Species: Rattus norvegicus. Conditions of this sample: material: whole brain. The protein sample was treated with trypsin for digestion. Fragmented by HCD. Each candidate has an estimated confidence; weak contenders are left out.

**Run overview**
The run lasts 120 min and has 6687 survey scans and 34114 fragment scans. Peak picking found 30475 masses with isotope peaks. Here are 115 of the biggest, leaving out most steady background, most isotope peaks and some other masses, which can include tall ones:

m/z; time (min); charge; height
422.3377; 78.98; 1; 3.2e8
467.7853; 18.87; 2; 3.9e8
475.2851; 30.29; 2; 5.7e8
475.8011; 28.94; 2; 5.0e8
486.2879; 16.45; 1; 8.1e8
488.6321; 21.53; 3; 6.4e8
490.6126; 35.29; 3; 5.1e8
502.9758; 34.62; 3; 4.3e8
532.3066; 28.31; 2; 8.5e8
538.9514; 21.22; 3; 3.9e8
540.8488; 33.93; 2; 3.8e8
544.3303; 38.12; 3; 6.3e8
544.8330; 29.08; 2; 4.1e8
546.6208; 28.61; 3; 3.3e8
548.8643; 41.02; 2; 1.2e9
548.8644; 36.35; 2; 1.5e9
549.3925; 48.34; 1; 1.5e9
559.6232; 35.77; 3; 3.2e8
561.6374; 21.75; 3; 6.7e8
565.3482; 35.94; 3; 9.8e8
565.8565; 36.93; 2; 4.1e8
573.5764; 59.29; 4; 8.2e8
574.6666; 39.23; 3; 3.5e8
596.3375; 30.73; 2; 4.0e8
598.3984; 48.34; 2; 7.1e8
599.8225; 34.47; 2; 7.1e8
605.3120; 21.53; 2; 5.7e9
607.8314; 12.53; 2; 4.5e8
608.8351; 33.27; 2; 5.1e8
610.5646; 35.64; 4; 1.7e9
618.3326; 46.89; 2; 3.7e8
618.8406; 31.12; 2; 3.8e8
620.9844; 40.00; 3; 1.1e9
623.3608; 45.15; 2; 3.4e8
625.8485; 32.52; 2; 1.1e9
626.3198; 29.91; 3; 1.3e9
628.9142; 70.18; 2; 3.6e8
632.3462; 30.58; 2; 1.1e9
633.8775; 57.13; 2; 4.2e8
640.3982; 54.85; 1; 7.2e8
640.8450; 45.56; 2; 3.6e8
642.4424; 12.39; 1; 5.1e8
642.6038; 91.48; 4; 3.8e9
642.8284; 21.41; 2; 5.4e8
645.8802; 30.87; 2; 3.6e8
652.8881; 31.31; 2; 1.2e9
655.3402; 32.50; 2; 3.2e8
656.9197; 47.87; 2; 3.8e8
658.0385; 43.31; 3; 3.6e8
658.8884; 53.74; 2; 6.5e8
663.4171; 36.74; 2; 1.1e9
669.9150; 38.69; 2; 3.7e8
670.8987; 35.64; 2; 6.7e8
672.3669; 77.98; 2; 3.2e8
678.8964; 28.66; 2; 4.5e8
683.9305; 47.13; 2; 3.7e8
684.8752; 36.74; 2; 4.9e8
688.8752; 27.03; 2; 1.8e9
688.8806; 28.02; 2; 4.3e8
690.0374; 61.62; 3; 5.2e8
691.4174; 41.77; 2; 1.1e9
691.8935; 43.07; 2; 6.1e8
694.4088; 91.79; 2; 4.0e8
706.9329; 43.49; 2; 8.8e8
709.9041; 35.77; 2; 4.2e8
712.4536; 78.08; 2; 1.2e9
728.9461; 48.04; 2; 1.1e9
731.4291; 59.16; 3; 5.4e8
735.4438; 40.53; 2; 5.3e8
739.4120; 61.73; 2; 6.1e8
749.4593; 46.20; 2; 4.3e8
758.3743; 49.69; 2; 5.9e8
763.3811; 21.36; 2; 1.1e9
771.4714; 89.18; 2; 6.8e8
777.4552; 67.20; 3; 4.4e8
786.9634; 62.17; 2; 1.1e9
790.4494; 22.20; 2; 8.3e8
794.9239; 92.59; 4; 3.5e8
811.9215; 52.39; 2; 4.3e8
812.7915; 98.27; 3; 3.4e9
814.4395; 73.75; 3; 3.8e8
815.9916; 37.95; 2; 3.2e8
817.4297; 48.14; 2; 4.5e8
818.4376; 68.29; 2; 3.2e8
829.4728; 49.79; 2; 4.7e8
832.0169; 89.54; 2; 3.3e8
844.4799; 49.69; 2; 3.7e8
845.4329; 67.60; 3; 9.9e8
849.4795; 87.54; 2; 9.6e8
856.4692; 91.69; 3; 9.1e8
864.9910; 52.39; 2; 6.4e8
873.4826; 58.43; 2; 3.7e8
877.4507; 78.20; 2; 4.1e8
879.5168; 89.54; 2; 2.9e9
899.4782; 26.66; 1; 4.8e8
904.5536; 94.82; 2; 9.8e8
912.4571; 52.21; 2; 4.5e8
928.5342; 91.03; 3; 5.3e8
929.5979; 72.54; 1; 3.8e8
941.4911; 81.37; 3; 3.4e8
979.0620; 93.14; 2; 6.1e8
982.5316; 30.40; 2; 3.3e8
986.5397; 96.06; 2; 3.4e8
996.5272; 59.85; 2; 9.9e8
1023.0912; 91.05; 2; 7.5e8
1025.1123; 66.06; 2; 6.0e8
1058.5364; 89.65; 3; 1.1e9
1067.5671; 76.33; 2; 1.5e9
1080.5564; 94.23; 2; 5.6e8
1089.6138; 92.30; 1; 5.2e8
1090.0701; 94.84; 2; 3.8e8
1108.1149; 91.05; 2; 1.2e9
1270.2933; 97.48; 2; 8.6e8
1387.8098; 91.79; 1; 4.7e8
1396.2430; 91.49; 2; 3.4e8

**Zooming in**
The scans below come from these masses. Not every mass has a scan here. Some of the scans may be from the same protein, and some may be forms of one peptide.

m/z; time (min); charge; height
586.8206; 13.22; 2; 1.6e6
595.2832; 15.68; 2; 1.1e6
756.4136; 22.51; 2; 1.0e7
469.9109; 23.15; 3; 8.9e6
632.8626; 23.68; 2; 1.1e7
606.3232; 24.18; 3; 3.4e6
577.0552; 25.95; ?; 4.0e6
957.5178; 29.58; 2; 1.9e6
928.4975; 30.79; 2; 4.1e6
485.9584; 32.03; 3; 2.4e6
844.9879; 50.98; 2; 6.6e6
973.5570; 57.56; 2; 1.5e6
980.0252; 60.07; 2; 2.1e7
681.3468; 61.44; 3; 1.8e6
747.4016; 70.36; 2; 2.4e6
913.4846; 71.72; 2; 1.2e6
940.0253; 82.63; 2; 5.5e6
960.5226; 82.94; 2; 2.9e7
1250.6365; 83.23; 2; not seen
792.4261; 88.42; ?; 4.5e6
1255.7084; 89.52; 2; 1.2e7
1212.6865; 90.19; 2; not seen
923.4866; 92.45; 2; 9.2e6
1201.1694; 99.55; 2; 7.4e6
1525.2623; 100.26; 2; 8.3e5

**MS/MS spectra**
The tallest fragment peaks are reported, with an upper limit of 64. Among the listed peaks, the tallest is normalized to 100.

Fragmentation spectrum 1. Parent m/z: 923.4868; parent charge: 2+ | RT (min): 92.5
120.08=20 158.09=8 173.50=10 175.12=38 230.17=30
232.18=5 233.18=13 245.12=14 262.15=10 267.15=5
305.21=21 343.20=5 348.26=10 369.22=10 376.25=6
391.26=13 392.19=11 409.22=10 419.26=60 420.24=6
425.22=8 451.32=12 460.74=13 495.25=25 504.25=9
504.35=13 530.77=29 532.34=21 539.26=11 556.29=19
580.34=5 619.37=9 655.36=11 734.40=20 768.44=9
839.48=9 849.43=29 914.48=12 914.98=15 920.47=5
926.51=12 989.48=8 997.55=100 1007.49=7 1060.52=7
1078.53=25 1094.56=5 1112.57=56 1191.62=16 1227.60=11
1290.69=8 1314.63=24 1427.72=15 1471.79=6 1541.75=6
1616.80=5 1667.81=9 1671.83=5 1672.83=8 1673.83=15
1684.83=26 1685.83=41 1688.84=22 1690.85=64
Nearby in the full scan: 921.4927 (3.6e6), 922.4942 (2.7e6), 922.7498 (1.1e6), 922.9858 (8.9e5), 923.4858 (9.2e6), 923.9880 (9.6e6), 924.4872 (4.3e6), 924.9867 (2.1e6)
Annotation: {"175.12": "y1", "262.15": "y2", "409.22": "y3", "556.29": "y4", "655.36": "y5", "768.44": "y6", "839.48": "y7", "420.24": "y7^2", "926.51": "y8", "997.55": "y9", "1112.57": "y10", "1227.60": "y11", "1314.63": "y12", "1427.72": "y13", "419.26": "b1", "532.34": "b2", "619.37": "b3", "734.40": "b4", "849.43": "b5", "920.47": "b6", "1007.49": "b7", "1078.53": "b8", "1191.62": "b9", "1290.69": "b10", "158.09": "y1-NH3", "245.12": "y2-NH3", "392.19": "y3-NH3", "539.26": "y4-NH3", "1094.56": "y10-H2O", "989.48": "b7-H2O", "1060.52": "b8-H2O", "391.26": "a1", "504.35": "a2", "914.48": "precursor-H2O^2", "914.98": "precursor-NH3^2", "343.20": "ASAL internal", "120.08": "immonium F", "305.21": "intact tag"}
Peptide: [+304.2071]-NLSDDASALVFFSR
Posterior probability: 99%

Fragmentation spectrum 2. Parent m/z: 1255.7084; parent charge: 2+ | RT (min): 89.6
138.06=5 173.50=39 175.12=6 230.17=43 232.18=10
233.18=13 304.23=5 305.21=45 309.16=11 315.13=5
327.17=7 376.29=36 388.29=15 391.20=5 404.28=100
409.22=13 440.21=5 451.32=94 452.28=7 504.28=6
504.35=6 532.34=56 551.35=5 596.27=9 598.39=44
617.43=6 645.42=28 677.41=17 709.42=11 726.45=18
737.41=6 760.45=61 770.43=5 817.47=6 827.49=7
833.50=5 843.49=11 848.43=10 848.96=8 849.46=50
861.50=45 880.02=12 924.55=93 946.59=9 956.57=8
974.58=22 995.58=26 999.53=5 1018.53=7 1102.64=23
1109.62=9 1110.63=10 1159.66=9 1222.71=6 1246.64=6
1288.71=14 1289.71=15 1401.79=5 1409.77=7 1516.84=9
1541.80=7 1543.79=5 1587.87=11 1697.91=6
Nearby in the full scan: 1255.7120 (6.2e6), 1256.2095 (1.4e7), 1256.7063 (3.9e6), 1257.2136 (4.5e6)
Annotation: {"451.32": "y1", "598.39": "y2", "726.45": "y3", "827.49": "y4", "924.55": "y5", "995.58": "y6", "1109.62": "y7", "1222.71": "y8", "404.28": "b1", "532.34": "b2", "645.42": "b3", "760.45": "b4", "861.50": "b5", "974.58": "b6", "1102.64": "b7", "1159.66": "b8", "1288.71": "b9", "1401.79": "b10", "709.42": "y3-NH3", "843.49": "b5-H2O", "956.57": "b6-H2O", "376.29": "a1", "504.35": "a2", "617.43": "a3", "833.50": "a5", "946.59": "a6", "309.16": "PTQ-H2O internal", "315.13": "QGE internal", "327.17": "PTQ internal", "305.21": "intact tag", "1110.63": "y7 iso1", "1289.71": "b9 iso1"}
Peptide: [+304.2071]-VQLDTIQGELNAPTQFK[+304.2071]
Posterior probability: 99%

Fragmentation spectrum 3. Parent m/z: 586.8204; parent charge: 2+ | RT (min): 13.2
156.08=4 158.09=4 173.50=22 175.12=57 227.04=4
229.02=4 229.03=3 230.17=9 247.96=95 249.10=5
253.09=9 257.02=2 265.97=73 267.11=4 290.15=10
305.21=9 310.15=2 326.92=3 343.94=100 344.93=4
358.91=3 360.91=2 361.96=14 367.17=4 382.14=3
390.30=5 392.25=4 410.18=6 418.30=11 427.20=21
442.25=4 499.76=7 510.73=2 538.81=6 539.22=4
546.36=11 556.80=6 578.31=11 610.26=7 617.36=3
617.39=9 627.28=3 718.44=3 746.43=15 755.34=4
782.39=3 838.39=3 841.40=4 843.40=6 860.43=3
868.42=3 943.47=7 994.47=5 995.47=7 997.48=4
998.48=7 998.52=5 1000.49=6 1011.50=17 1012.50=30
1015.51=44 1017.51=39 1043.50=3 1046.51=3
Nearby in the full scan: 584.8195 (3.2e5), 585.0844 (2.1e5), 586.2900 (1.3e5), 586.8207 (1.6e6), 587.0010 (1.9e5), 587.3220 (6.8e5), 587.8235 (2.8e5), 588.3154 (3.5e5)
Annotation: {"175.12": "y1", "290.15": "y2", "427.20": "y3", "627.28": "y5", "755.34": "y6", "418.30": "b1", "546.36": "b2", "617.39": "b3", "746.43": "b4", "442.25": "b5^2", "998.52": "b6", "499.76": "b6^2", "158.09": "y1-NH3", "410.18": "y3-NH3", "539.22": "y4-NH3", "610.26": "y5-NH3", "390.30": "a1", "718.44": "a4", "578.31": "precursor-NH3^2", "382.14": "EHD internal", "305.21": "intact tag"}
Peptide: [+304.2071]-LQAEHDR
Posterior probability: 99%

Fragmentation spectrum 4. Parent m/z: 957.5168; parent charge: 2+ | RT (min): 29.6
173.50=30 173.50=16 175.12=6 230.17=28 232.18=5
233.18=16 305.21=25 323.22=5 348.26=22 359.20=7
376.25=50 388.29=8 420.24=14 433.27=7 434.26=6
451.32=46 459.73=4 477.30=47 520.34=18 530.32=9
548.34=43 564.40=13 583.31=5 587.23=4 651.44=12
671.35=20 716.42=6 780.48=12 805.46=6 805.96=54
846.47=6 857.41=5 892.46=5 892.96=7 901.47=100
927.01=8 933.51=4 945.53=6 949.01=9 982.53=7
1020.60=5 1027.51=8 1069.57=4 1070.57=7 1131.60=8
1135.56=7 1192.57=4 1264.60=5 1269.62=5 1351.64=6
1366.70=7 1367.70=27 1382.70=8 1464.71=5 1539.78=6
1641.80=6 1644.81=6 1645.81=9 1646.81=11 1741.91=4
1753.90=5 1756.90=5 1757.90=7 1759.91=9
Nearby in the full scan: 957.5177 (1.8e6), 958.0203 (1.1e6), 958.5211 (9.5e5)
Annotation: {"451.32": "y1", "564.40": "y2", "651.44": "y3", "780.48": "y4", "982.53": "y6", "1069.57": "y7", "1366.70": "y10", "376.25": "b1", "477.30": "b2", "548.34": "b3", "716.42": "b5", "530.32": "b3-H2O", "348.26": "a1", "520.34": "a3", "587.23": "PAESSD internal", "305.21": "intact tag"}
Peptide: [+304.2071]-ATAPAESSDESIK[+304.2071]
Posterior probability: 99%

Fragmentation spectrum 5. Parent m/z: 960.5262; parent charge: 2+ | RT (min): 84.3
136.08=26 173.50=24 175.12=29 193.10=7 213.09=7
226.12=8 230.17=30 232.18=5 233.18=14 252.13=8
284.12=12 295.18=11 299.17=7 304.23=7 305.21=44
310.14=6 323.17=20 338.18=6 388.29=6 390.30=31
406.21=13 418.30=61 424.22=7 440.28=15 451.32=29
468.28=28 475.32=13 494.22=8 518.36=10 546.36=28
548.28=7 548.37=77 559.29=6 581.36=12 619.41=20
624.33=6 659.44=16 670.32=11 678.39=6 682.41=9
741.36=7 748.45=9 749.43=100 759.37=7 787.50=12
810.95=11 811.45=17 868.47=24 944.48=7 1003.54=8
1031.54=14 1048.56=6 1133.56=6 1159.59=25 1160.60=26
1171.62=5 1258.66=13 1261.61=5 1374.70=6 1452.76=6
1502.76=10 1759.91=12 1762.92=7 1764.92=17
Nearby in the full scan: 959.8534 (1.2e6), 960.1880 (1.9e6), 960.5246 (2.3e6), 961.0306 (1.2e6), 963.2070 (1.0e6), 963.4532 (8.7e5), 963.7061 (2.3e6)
Annotation: {"175.12": "y1", "338.18": "y2", "678.39": "y5", "749.43": "y6", "1133.56": "y10", "1261.61": "y11", "1374.70": "y12", "1502.76": "y14", "418.30": "b1", "475.32": "b2", "546.36": "b3", "659.44": "b4", "787.50": "b5", "1171.62": "b9", "548.28": "y4-NH3", "424.22": "y7-NH3^2", "944.48": "y8-NH3", "1452.76": "b12-NH3", "390.30": "a1", "518.36": "a3", "284.12": "PDA internal", "299.17": "LQG internal", "624.33": "PDALNL internal", "136.08": "immonium Y", "305.21": "intact tag"}
Peptide: [+304.2071]-LGALQGDPDALNLYR
Posterior probability: 99%
Probably mixed in: [+304.2071]-LYTEGYQVPPGATYTAIEAPK[+304.2071] [z=3] - y1 451.32, y2 548.37, b2 581.36, y3 619.41, b3 682.41, y4 748.45, b4 811.45, b5 868.47, b6 1031.54, b7 1159.59, b8 1258.66

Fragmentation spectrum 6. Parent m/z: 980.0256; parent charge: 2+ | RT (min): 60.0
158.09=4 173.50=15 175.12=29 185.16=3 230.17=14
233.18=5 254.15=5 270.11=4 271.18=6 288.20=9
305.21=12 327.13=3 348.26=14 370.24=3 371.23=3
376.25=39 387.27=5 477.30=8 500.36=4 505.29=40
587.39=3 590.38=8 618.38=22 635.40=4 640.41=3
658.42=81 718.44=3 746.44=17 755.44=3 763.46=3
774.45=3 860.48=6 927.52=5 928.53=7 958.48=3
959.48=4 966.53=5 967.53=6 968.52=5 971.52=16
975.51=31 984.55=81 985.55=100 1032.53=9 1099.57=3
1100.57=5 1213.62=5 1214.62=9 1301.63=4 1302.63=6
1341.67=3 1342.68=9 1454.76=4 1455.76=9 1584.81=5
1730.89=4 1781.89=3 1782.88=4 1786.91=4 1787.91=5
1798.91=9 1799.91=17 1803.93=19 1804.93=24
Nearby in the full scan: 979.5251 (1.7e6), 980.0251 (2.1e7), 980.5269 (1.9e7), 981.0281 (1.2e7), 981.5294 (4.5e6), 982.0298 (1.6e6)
Annotation: {"175.12": "y1", "288.20": "y2", "387.27": "y3", "500.36": "y4", "587.39": "y5", "658.42": "y6", "927.52": "y9", "984.55": "y10", "1099.57": "y11", "1213.62": "y12", "1341.67": "y13", "1454.76": "y14", "376.25": "b1", "505.29": "b2", "618.38": "b3", "746.44": "b4", "860.48": "b5", "975.51": "b6", "1032.53": "b7", "1301.63": "b10", "158.09": "y1-NH3", "271.18": "y2-NH3", "370.24": "y3-NH3", "640.41": "y6-H2O", "755.44": "y7-H2O", "966.53": "y10-H2O", "958.48": "b6-NH3", "348.26": "a1", "477.30": "a2", "590.38": "a3", "718.44": "a4", "971.52": "precursor-NH3^2", "270.11": "DGP internal", "327.13": "DGPG internal", "371.23": "ASLV internal", "305.21": "intact tag", "985.55": "y10 iso1", "1302.63": "b10 iso1"}
Peptide: [+304.2071]-AELQNDGPGDASLVLR
Posterior probability: 99%

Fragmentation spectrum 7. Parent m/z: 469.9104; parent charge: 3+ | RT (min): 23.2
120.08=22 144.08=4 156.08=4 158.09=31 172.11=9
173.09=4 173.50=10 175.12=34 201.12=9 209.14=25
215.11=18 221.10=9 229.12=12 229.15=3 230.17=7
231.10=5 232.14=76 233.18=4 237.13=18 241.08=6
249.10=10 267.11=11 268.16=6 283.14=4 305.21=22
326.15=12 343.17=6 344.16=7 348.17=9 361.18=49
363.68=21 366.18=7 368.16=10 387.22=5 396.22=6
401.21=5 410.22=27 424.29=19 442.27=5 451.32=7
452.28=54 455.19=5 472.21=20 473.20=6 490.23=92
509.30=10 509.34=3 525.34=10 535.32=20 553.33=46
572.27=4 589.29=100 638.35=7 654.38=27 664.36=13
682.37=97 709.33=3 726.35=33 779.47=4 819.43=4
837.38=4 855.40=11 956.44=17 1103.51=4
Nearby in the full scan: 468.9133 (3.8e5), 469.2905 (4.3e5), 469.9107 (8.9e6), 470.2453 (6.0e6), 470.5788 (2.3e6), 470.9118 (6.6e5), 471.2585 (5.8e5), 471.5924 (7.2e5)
Annotation: {"175.12": "y1", "232.14": "y2", "361.18": "y3", "490.23": "y4", "589.29": "y5", "726.35": "y6", "363.68": "y6^2", "855.40": "y7", "956.44": "y8", "452.28": "b1", "553.33": "b2", "682.37": "b3", "819.43": "b4", "410.22": "b4^2", "158.09": "y1-NH3", "215.11": "y2-NH3", "343.17": "y3-H2O", "344.16": "y3-NH3", "472.21": "y4-H2O", "473.20": "y4-NH3", "572.27": "y5-NH3", "709.33": "y6-NH3", "837.38": "y7-H2O", "535.32": "b2-H2O", "664.36": "b3-H2O", "401.21": "b4-H2O^2", "424.29": "a1", "525.34": "a2", "654.38": "a3", "201.12": "VE-CO internal", "209.14": "HV-CO internal", "229.12": "VE internal", "231.10": "TE internal", "237.13": "HV internal", "249.10": "EH-H2O internal", "267.11": "EH internal", "348.17": "EHV-H2O internal", "366.18": "EHV internal", "368.16": "TEH internal", "120.08": "immonium F", "305.21": "intact tag"}
Peptide: [+304.2071]-FTEHVEEGR
Posterior probability: 99%

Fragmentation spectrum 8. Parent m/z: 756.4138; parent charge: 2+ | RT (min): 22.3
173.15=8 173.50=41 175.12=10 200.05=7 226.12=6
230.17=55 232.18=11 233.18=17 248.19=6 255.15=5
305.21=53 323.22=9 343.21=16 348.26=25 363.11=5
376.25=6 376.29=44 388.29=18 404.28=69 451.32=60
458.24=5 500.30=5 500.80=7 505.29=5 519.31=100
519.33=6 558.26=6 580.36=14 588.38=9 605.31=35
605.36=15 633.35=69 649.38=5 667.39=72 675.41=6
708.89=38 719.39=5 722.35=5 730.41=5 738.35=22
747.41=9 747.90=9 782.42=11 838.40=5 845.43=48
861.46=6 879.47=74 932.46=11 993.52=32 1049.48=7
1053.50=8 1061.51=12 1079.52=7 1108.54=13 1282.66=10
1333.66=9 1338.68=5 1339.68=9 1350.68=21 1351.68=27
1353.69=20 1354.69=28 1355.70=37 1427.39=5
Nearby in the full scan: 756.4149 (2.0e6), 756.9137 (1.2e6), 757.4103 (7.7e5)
Annotation: {"451.32": "y1", "580.36": "y2", "667.39": "y3", "782.42": "y4", "879.47": "y5", "993.52": "y6", "1108.54": "y7", "404.28": "b1", "519.31": "b2", "633.35": "b3", "730.41": "b4", "845.43": "b5", "932.46": "b6", "1061.51": "b7", "649.38": "y3-H2O", "861.46": "y5-H2O", "376.29": "a1", "605.36": "a3", "747.41": "precursor-H2O^2", "747.90": "precursor-NH3^2", "305.21": "intact tag"}
Peptide: [+304.2071]-VDNPDSEK[+304.2071]
Posterior probability: 99%

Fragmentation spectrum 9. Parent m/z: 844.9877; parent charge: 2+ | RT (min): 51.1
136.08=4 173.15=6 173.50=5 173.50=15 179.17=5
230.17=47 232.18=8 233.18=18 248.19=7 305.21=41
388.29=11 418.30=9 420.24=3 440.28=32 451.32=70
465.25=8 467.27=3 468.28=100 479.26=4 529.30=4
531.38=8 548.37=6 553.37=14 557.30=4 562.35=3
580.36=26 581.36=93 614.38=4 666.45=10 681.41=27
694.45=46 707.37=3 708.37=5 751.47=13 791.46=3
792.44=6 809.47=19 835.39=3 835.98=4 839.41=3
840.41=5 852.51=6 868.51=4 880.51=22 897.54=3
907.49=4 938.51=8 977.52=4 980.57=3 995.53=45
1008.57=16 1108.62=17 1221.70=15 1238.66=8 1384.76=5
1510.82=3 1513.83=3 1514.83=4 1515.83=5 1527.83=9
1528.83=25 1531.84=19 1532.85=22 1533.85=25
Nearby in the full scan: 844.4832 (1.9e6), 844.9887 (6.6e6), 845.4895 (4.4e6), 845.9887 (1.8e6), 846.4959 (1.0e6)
Annotation: {"451.32": "y1", "580.36": "y2", "681.41": "y3", "809.47": "y4", "938.51": "y5", "995.53": "y6", "1108.62": "y7", "1221.70": "y8", "468.28": "b1", "581.36": "b2", "694.45": "b3", "751.47": "b4", "880.51": "b5", "1008.57": "b6", "1238.66": "b8", "562.35": "y2-H2O", "791.46": "y4-H2O", "792.44": "y4-NH3", "977.52": "y6-H2O", "440.28": "a1", "553.37": "a2", "666.45": "a3", "852.51": "a5", "980.57": "a6", "835.98": "precursor-H2O^2", "136.08": "immonium Y", "305.21": "intact tag"}
Peptide: [+304.2071]-YLIGEQTEK[+304.2071]
Posterior probability: 99%

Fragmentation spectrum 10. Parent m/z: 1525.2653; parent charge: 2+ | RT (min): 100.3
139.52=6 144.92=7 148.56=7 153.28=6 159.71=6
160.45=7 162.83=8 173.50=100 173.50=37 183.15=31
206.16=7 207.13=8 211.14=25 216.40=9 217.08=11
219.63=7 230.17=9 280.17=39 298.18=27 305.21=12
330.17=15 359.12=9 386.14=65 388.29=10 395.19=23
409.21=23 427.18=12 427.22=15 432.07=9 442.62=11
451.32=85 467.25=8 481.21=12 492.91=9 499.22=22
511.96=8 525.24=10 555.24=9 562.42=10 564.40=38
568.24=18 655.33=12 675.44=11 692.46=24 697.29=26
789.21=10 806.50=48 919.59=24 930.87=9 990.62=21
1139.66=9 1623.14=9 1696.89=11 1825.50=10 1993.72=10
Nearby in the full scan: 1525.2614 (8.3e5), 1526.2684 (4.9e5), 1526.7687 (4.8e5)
Annotation: {"451.32": "y1", "564.40": "y2", "692.46": "y3", "806.50": "y4", "919.59": "y5", "990.62": "y6", "386.14": "b3", "499.22": "b4", "675.44": "y3-NH3", "481.21": "b4-H2O", "568.24": "b5-H2O", "697.29": "b6-H2O", "280.17": "PLS-H2O internal", "298.18": "PLS internal", "330.17": "LSE internal", "359.12": "QDD internal", "427.22": "PLSE internal", "305.21": "intact tag"}
Peptide: [+42.0106]-MDPLSELQDDLTLDDTSQALNQLK[+304.2071]
Posterior probability: 90%

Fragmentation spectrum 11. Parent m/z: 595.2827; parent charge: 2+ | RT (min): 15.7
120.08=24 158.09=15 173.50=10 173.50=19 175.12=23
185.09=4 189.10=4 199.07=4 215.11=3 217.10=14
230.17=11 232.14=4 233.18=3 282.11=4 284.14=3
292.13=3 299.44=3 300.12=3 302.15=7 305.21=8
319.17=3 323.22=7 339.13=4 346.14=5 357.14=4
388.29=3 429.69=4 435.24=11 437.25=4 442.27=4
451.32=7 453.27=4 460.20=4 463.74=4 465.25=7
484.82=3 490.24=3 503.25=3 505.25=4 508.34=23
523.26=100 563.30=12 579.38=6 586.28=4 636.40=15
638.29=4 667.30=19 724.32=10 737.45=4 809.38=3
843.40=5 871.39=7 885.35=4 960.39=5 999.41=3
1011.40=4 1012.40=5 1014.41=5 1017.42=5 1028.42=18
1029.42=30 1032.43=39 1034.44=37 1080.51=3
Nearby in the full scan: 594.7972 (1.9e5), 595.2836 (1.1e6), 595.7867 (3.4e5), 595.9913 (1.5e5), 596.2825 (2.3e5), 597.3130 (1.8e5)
Annotation: {"175.12": "y1", "232.14": "y2", "319.17": "y3", "523.26": "y5", "638.29": "y6", "465.25": "b1", "667.30": "b3", "724.32": "b4", "871.39": "b5", "158.09": "y1-NH3", "215.11": "y2-NH3", "302.15": "y3-NH3", "505.25": "y5-H2O", "437.25": "a1", "843.40": "a5", "586.28": "precursor-H2O^2", "292.13": "GFS internal", "120.08": "immonium F", "305.21": "intact tag"}
Peptide: [+304.2071]-C[+57.0215]SDGFSGR
Posterior probability: 99%

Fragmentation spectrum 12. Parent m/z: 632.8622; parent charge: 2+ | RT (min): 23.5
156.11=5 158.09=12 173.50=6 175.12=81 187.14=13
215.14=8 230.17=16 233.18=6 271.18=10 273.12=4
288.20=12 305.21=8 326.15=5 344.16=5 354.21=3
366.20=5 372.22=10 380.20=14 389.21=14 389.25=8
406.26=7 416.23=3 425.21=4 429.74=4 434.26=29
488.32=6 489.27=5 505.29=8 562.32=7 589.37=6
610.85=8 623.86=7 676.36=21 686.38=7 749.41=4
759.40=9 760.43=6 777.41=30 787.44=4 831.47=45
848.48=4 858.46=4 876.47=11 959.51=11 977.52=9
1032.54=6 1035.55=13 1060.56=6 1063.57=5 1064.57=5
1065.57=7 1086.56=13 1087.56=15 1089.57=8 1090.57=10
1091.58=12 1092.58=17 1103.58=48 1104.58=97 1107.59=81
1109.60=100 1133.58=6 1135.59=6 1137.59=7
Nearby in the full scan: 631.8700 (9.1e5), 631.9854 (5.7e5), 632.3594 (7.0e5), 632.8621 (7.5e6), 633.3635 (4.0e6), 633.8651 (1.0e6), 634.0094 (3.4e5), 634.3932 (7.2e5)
Annotation: {"175.12": "y1", "288.20": "y2", "389.25": "y3", "488.32": "y4", "589.37": "y5", "760.43": "y7", "831.47": "y8", "434.26": "b1", "505.29": "b2", "562.32": "b3", "676.36": "b4", "777.41": "b5", "876.47": "b6", "977.52": "b7", "158.09": "y1-NH3", "271.18": "y2-NH3", "372.22": "y3-NH3", "686.38": "y6-NH3", "759.40": "b5-H2O", "858.46": "b6-H2O", "959.51": "b7-H2O", "406.26": "a1", "749.41": "a5", "848.48": "a6", "623.86": "precursor-H2O^2", "273.12": "GNT internal", "344.16": "AGNT internal", "305.21": "intact tag"}
Peptide: [+304.2071]-EAGNTVTLR
Posterior probability: 99%

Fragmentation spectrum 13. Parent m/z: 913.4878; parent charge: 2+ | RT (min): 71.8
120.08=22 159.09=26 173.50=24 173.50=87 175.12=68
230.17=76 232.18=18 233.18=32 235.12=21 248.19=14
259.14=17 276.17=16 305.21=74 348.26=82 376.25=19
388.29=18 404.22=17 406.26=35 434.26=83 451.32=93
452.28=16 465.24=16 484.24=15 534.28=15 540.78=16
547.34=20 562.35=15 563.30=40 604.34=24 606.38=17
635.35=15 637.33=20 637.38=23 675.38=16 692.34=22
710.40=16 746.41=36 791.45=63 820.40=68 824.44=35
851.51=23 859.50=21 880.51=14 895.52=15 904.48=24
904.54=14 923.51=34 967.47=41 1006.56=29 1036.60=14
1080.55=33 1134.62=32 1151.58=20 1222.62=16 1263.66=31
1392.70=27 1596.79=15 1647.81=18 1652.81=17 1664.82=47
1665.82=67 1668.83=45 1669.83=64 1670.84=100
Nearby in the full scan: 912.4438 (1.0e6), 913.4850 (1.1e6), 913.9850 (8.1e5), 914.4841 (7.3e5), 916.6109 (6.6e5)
Annotation: {"175.12": "y1", "276.17": "y2", "404.22": "y3", "604.34": "y5", "675.38": "y6", "746.41": "y7", "859.50": "y8", "1006.56": "y9", "1134.62": "y10", "1263.66": "y11", "1392.70": "y12", "434.26": "b1", "563.30": "b2", "692.34": "b3", "820.40": "b4", "967.47": "b5", "1080.55": "b6", "1151.58": "b7", "1222.62": "b8", "259.14": "y2-NH3", "406.26": "a1", "904.48": "precursor-H2O^2", "120.08": "immonium F", "305.21": "intact tag"}
Peptide: [+304.2071]-EEEQFLAASLQTR
Posterior probability: 99%
Probably mixed in: [+304.2071]-ELYNVLPGGEK[+304.2071] [z=2] - y1 451.32, b2 547.34, y3 637.38, b3 710.40, y5 791.45, b4 824.44, y6 904.54, b5 923.51, b6 1036.60

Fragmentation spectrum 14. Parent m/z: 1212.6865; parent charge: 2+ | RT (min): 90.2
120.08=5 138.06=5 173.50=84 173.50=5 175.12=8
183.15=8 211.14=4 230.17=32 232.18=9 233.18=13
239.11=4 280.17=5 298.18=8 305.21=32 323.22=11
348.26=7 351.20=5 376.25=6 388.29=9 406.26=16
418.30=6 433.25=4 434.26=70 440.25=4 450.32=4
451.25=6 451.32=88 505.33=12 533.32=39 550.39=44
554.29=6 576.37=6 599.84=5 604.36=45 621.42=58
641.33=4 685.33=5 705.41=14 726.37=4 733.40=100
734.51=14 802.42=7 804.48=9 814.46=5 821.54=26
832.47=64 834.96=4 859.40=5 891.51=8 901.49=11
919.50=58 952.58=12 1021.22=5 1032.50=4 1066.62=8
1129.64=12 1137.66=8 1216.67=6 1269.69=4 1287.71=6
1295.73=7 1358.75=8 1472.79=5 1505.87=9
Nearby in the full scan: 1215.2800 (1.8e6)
Annotation: {"451.32": "y1", "550.39": "y2", "621.42": "y3", "734.51": "y4", "821.54": "y5", "952.58": "y6", "1066.62": "y7", "1137.66": "y8", "1295.73": "y10", "1505.87": "y12", "434.26": "b1", "533.32": "b2", "604.36": "b3", "733.40": "b4", "832.47": "b5", "919.50": "b6", "1129.64": "b8", "1216.67": "b9", "1287.71": "b10", "1358.75": "b11", "1472.79": "b12", "814.46": "b5-H2O", "901.49": "b6-H2O", "406.26": "a1", "505.33": "a2", "576.37": "a3", "705.41": "a4", "804.48": "a5", "891.51": "a6", "183.15": "PL-CO internal", "211.14": "PL internal", "280.17": "SPL-H2O internal", "298.18": "SPL internal", "440.25": "PLSAA internal", "554.29": "PLSAAN internal", "305.21": "intact tag"}
Peptide: [+304.2071]-EVAEVSPLSAANMSIAVK[+304.2071]
Posterior probability: 99%

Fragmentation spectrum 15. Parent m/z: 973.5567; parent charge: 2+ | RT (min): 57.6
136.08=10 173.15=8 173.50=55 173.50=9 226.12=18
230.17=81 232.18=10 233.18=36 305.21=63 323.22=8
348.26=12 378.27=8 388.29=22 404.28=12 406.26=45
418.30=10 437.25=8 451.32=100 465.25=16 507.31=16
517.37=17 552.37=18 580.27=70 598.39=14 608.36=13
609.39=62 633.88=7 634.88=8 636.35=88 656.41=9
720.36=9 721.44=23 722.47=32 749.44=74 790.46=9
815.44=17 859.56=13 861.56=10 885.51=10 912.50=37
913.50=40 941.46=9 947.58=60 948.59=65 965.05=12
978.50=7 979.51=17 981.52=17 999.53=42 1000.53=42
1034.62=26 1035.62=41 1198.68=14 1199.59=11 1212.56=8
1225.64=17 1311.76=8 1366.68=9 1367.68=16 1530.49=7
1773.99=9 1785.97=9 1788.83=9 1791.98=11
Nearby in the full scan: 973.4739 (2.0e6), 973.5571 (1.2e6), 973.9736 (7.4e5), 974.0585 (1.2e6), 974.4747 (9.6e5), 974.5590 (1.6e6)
Annotation: {"451.32": "y1", "552.37": "y2", "609.39": "y3", "722.47": "y4", "947.58": "y6", "1034.62": "y7", "406.26": "b1", "507.31": "b2", "636.35": "b3", "749.44": "b4", "912.50": "b5", "999.53": "b6", "981.52": "b6-H2O", "378.27": "a1", "608.36": "a3", "721.44": "a4", "965.05": "precursor-NH3^2", "226.12": "PQ internal", "136.08": "immonium Y", "305.21": "intact tag", "913.50": "b5 iso1", "948.59": "y6 iso1", "1000.53": "b6 iso1"}
Peptide: [+304.2071]-TTELYSPQLGTK[+304.2071]
Posterior probability: 99%

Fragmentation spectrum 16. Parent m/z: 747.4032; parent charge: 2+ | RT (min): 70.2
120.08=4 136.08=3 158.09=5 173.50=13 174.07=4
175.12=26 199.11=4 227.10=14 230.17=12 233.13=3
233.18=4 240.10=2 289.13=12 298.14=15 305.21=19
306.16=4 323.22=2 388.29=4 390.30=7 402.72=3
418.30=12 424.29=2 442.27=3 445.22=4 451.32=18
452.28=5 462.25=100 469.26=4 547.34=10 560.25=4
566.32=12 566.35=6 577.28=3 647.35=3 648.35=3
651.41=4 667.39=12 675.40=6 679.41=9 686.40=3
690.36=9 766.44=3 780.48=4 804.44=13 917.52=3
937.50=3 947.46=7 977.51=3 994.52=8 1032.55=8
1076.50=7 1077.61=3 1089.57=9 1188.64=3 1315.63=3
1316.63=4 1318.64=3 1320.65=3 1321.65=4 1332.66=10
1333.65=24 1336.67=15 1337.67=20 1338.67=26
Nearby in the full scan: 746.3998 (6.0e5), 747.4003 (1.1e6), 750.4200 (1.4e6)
Annotation: {"175.12": "y1", "306.16": "y2", "462.25": "y4", "577.28": "y5", "690.36": "y6", "947.46": "y8", "1076.50": "y9", "418.30": "b1", "547.34": "b2", "675.40": "b3", "804.44": "b4", "917.52": "b5", "1032.55": "b6", "1089.57": "b7", "1188.64": "b8", "158.09": "y1-NH3", "289.13": "y2-NH3", "445.22": "y4-NH3", "560.25": "y5-NH3", "390.30": "a1", "305.21": "intact tag"}
Peptide: [+304.2071]-LEQEIDGVMR
Posterior probability: 99%

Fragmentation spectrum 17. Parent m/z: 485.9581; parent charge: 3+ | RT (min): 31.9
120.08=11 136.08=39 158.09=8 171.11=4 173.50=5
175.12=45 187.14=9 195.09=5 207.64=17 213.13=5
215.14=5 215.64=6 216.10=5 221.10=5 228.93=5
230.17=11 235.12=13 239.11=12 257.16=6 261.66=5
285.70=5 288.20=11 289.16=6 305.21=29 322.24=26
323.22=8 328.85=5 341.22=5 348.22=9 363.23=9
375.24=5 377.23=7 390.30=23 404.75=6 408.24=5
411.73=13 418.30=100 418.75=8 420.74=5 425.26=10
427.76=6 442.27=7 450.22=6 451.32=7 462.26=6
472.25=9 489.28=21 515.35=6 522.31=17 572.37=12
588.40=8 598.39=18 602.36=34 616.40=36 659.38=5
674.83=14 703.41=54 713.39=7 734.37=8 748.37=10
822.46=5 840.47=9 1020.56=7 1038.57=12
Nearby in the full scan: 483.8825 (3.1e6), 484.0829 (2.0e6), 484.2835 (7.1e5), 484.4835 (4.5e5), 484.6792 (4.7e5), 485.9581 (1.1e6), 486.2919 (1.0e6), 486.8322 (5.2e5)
Annotation: {"175.12": "y1", "375.24": "y3", "489.28": "y4", "602.36": "y5", "703.41": "y6", "840.47": "y7", "420.74": "y7^2", "1038.57": "y9", "418.30": "b1", "515.35": "b2", "616.40": "b3", "377.23": "b4^2", "427.76": "b5^2", "158.09": "y1-NH3", "257.16": "y2-NH3", "472.25": "y4-NH3", "822.46": "y7-H2O", "411.73": "y7-H2O^2", "462.26": "y8-H2O^2", "1020.56": "y9-H2O", "598.39": "b3-H2O", "418.75": "b5-H2O^2", "390.30": "a1", "588.40": "a3", "187.14": "TI-CO internal", "215.14": "TI internal", "216.10": "NT internal", "221.10": "TH-H2O internal", "239.11": "TH internal", "305.21": "intact tag"}
Peptide: [+304.2071]-LPTHTINTVR
Posterior probability: 99%

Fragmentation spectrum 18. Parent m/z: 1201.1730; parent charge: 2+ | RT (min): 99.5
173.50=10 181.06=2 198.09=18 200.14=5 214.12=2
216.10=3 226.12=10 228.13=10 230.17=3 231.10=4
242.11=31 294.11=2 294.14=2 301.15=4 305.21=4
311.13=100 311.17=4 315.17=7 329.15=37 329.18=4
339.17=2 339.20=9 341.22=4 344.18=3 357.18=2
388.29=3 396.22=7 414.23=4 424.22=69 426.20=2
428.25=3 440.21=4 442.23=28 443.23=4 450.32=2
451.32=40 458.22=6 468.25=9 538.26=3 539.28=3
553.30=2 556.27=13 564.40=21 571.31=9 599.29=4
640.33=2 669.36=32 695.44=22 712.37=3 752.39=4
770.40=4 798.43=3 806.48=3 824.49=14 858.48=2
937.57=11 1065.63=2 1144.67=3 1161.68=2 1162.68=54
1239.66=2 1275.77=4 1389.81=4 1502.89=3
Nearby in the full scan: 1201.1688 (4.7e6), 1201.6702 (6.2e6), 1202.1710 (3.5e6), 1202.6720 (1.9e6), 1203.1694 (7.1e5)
Annotation: {"451.32": "y1", "564.40": "y2", "695.44": "y3", "824.49": "y4", "937.57": "y5", "1065.63": "y6", "1162.68": "y7", "1275.77": "y8", "1389.81": "y9", "1502.89": "y10", "242.11": "b2", "329.15": "b3", "442.23": "b4", "556.27": "b5", "669.36": "b6", "770.40": "b7", "1239.66": "b11", "806.48": "y4-H2O", "1144.67": "y7-H2O", "858.48": "y12-NH3^2", "311.13": "b3-H2O", "424.22": "b4-H2O", "538.26": "b5-H2O", "752.39": "b7-H2O", "214.12": "a2", "301.15": "a3", "414.23": "a4", "198.09": "QS-H2O internal", "200.14": "IN-CO internal", "216.10": "QS internal", "226.12": "PQ internal", "228.13": "IN internal", "231.10": "TE internal", "311.17": "QSI-H2O internal", "315.17": "SIN internal", "329.18": "QSI internal", "339.17": "ELN-H2O internal", "339.20": "LPQ internal", "341.22": "INI internal", "344.18": "ITE internal", "357.18": "ELN internal", "428.25": "SINI internal", "443.23": "QSIN internal", "458.22": "NITE internal", "468.25": "PQLE internal", "599.29": "PQLEM internal", "712.37": "PQLEML internal", "305.21": "intact tag"}
Peptide: [+42.0106]-AQSINITELNLPQLEMLK[+304.2071]
Posterior probability: 99%

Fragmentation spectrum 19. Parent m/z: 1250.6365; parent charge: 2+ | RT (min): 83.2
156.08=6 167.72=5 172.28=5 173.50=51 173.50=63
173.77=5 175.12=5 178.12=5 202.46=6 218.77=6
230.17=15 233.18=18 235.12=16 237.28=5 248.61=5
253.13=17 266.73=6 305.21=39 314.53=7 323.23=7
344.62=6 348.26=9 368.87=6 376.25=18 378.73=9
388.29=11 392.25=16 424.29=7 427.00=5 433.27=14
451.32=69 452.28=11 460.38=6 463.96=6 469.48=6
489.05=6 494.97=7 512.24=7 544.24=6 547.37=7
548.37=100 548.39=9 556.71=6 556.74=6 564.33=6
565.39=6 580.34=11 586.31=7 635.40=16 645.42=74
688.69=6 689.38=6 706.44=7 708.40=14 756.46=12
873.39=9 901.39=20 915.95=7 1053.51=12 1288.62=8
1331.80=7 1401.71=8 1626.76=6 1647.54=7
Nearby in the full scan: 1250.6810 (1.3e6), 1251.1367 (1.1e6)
Annotation: {"451.32": "y1", "548.37": "y2", "635.40": "y3", "706.44": "y4", "376.25": "b1", "433.27": "b2", "580.34": "b3", "708.40": "b4", "1053.51": "b7", "348.26": "a1", "305.21": "intact tag"}
Peptide: [+304.2071]-AGFQTEDFSLYAC[+57.0215]ASPK[+304.2071]
Posterior probability: 99%

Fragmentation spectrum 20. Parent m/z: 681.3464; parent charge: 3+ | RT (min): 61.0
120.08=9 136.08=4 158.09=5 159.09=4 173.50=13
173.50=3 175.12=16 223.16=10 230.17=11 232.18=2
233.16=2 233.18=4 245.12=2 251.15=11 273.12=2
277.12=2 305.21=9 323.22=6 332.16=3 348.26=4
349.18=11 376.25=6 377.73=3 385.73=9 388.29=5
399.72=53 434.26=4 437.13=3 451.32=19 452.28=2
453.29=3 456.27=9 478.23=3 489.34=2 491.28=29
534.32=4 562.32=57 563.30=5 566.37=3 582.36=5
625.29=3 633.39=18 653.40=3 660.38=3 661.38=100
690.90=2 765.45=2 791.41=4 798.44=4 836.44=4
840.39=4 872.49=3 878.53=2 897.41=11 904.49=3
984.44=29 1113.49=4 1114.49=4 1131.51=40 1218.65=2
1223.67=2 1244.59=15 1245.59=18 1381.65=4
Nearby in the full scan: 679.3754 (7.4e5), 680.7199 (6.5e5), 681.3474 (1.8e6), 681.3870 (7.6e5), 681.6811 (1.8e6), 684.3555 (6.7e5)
Annotation: {"175.12": "y1", "349.18": "y3", "478.23": "y4", "625.29": "y5", "840.39": "y7", "897.41": "y8", "984.44": "y9", "1131.51": "y10", "1244.59": "y11", "1381.65": "y12", "376.25": "b1", "491.28": "b2", "562.32": "b3", "661.38": "b4", "798.44": "b5", "399.72": "b5^2", "456.27": "b6^2", "158.09": "y1-NH3", "245.12": "y2-NH3", "332.16": "y3-NH3", "1113.49": "y10-H2O", "348.26": "a1", "534.32": "a3", "633.39": "a4", "223.16": "HL-CO internal", "251.15": "HL internal", "273.12": "GSQ internal", "277.12": "FE internal", "120.08": "immonium F", "305.21": "intact tag", "1114.49": "y10-H2O iso1", "1245.59": "y11 iso1"}
Peptide: [+304.2071]-ADAVHLFSGSQFESSR
Posterior probability: 99%

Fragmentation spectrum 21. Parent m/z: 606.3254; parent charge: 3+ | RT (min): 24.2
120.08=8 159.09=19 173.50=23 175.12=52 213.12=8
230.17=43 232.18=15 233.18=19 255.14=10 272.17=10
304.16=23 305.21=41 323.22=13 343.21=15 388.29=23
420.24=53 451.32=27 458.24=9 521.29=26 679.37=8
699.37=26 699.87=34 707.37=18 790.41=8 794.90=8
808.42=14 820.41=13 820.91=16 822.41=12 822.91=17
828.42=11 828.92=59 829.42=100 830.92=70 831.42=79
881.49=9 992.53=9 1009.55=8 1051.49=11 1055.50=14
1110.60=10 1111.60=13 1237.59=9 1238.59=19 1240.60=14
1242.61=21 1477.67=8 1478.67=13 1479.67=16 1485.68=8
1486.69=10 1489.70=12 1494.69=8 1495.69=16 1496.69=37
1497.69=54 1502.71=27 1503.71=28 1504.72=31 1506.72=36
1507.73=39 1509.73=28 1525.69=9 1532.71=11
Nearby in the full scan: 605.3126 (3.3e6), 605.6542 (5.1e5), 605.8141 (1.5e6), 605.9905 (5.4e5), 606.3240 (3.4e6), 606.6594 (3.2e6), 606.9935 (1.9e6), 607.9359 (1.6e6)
Annotation: {"175.12": "y1", "881.49": "y4", "1009.55": "y5", "1110.60": "y6", "699.37": "y8^2", "420.24": "b1", "521.29": "b2", "707.37": "b3", "808.42": "b4", "992.53": "y5-NH3", "790.41": "b4-H2O", "679.37": "a3", "159.09": "immonium W", "305.21": "intact tag", "699.87": "y8^2 iso1", "1111.60": "y6 iso1"}
Peptide: [+304.2071]-DTWTQC[+57.0215]NK[+304.2071]R
Posterior probability: 99%

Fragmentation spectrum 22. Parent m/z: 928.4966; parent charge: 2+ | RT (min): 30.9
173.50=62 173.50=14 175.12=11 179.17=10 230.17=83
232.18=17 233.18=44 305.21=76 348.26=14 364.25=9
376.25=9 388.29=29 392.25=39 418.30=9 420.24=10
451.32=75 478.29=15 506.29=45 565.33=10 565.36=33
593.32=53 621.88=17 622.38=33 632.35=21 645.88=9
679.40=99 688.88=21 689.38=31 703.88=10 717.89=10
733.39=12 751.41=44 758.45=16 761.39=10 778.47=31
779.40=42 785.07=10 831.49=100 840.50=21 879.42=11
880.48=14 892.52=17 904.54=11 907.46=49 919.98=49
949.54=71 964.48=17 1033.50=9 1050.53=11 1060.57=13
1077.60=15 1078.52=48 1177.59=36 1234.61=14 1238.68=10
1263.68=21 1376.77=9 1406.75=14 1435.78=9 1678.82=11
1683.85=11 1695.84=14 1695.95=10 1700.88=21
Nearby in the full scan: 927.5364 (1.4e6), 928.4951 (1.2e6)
Annotation: {"451.32": "y1", "565.36": "y2", "622.38": "y3", "679.40": "y4", "778.47": "y5", "892.52": "y6", "949.54": "y7", "1077.60": "y8", "1263.68": "y9", "632.35": "y9^2", "392.25": "b1", "506.29": "b2", "593.32": "b3", "779.40": "b4", "907.46": "b5", "964.48": "b6", "1078.52": "b7", "1177.59": "b8", "1234.61": "b9", "1060.57": "y8-NH3", "761.39": "b4-H2O", "364.25": "a1", "478.29": "a2", "565.33": "a3", "751.41": "a4", "1050.53": "a7", "919.98": "precursor-NH3^2", "305.21": "intact tag"}
Peptide: [+304.2071]-SNSWQGNVGGNK[+304.2071]
Posterior probability: 99%

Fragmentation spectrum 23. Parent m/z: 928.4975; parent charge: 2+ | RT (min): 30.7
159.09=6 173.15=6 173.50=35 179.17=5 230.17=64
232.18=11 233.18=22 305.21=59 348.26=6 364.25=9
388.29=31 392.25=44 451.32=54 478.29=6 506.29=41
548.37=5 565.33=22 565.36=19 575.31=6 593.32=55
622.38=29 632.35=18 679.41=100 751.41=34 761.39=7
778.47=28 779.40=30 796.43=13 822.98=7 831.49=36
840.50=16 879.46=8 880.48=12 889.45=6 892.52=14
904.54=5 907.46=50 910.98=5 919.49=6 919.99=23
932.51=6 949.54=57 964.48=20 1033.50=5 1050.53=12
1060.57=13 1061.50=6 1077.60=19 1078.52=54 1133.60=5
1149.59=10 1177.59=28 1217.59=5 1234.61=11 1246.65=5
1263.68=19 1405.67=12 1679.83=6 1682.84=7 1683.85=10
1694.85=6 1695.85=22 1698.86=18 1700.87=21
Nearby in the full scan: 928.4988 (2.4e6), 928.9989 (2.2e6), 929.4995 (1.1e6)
The same precursor as scan 22 and at about the same time. Shared peaks include scan 22's y3, y4, y5, y6, y7, y8, y9 and y9^2.
Annotation: {"451.32": "y1", "565.36": "y2", "622.38": "y3", "679.41": "y4", "778.47": "y5", "892.52": "y6", "949.54": "y7", "1077.60": "y8", "1263.68": "y9", "632.35": "y9^2", "392.25": "b1", "506.29": "b2", "593.32": "b3", "779.40": "b4", "907.46": "b5", "964.48": "b6", "1078.52": "b7", "1177.59": "b8", "1234.61": "b9", "1405.67": "b11", "932.51": "y7-NH3", "1060.57": "y8-NH3", "1246.65": "y9-NH3", "575.31": "b3-H2O", "761.39": "b4-H2O", "889.45": "b5-H2O", "1061.50": "b7-NH3", "1217.59": "b9-NH3", "364.25": "a1", "478.29": "a2", "565.33": "a3", "751.41": "a4", "879.46": "a5", "1050.53": "a7", "1149.59": "a8", "919.49": "precursor-H2O^2", "919.99": "precursor-NH3^2", "159.09": "immonium W", "305.21": "intact tag"}
Peptide: [+304.2071]-SNSWQGNVGGNK[+304.2071]
Posterior probability: 99%

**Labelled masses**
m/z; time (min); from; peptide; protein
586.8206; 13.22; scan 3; [+304.2071]-LQAEHDR; Erc2
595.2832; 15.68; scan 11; [+304.2071]-C[+57.0215]SDGFSGR; Kalrn
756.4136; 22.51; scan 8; [+304.2071]-VDNPDSEK[+304.2071]; Nup54
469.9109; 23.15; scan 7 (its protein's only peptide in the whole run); [+304.2071]-FTEHVEEGR; Fmo1 (rests on one peptide)
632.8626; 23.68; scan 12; [+304.2071]-EAGNTVTLR; Magi1
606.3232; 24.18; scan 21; [+304.2071]-DTWTQC[+57.0215]NK[+304.2071]R; Adam22
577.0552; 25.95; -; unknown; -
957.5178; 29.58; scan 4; [+304.2071]-ATAPAESSDESIK[+304.2071]; Kalrn
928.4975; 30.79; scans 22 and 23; [+304.2071]-SNSWQGNVGGNK[+304.2071]; Adam22
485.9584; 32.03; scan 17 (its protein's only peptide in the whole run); [+304.2071]-LPTHTINTVR; Rhot2 (rests on one peptide)
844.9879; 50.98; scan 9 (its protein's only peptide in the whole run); [+304.2071]-YLIGEQTEK[+304.2071]; Pde1a (rests on one peptide)
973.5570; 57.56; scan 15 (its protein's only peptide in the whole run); [+304.2071]-TTELYSPQLGTK[+304.2071]; Pde8b (rests on one peptide)
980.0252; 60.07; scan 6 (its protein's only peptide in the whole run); [+304.2071]-AELQNDGPGDASLVLR; Hapln4 (rests on one peptide)
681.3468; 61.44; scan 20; [+304.2071]-ADAVHLFSGSQFESSR; Adam22
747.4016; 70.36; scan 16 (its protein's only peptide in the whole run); [+304.2071]-LEQEIDGVMR; Cacna2d2 (rests on one peptide)
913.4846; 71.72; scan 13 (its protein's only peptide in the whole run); [+304.2071]-EEEQFLAASLQTR; Rbsn (rests on one peptide)
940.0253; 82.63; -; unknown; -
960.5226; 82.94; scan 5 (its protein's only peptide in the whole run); [+304.2071]-LGALQGDPDALNLYR; Vps18 (rests on one peptide)
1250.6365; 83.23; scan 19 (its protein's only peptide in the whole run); [+304.2071]-AGFQTEDFSLYAC[+57.0215]ASPK[+304.2071]; Braf (rests on one peptide)
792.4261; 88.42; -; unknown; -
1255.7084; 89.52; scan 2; [+304.2071]-VQLDTIQGELNAPTQFK[+304.2071]; Nup54
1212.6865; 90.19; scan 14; [+304.2071]-EVAEVSPLSAANMSIAVK[+304.2071]; Cacna1a
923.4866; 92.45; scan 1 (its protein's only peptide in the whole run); [+304.2071]-NLSDDASALVFFSR; Naga (rests on one peptide)
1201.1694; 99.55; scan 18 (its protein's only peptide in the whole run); [+42.0106]-AQSINITELNLPQLEMLK[+304.2071]; Prefoldin subunit 5 (A6KCU4) (rests on one peptide)
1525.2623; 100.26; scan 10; [+42.0106]-MDPLSELQDDLTLDDTSQALNQLK[+304.2071]; Arhgap1

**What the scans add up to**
- Scans 2 and 8: 2 peptides of Nuclear pore complex protein Nup54 (Nup54, P70582). These scans cover residues 317-324 and 415-431 of its 510 residues.
- Scans 4 and 11: 2 peptides of Kalirin (Kalrn, P97924). These scans cover residues 240-247 and 2359-2371 of its 2959 residues.
- Scans 20, 21, 22 and 23: 3 peptides of ADAM metallopeptidase domain 22 (Adam22, A0A8I5Y6E8). These scans cover residues 321-336, 585-593 and 858-869 of its 967 residues.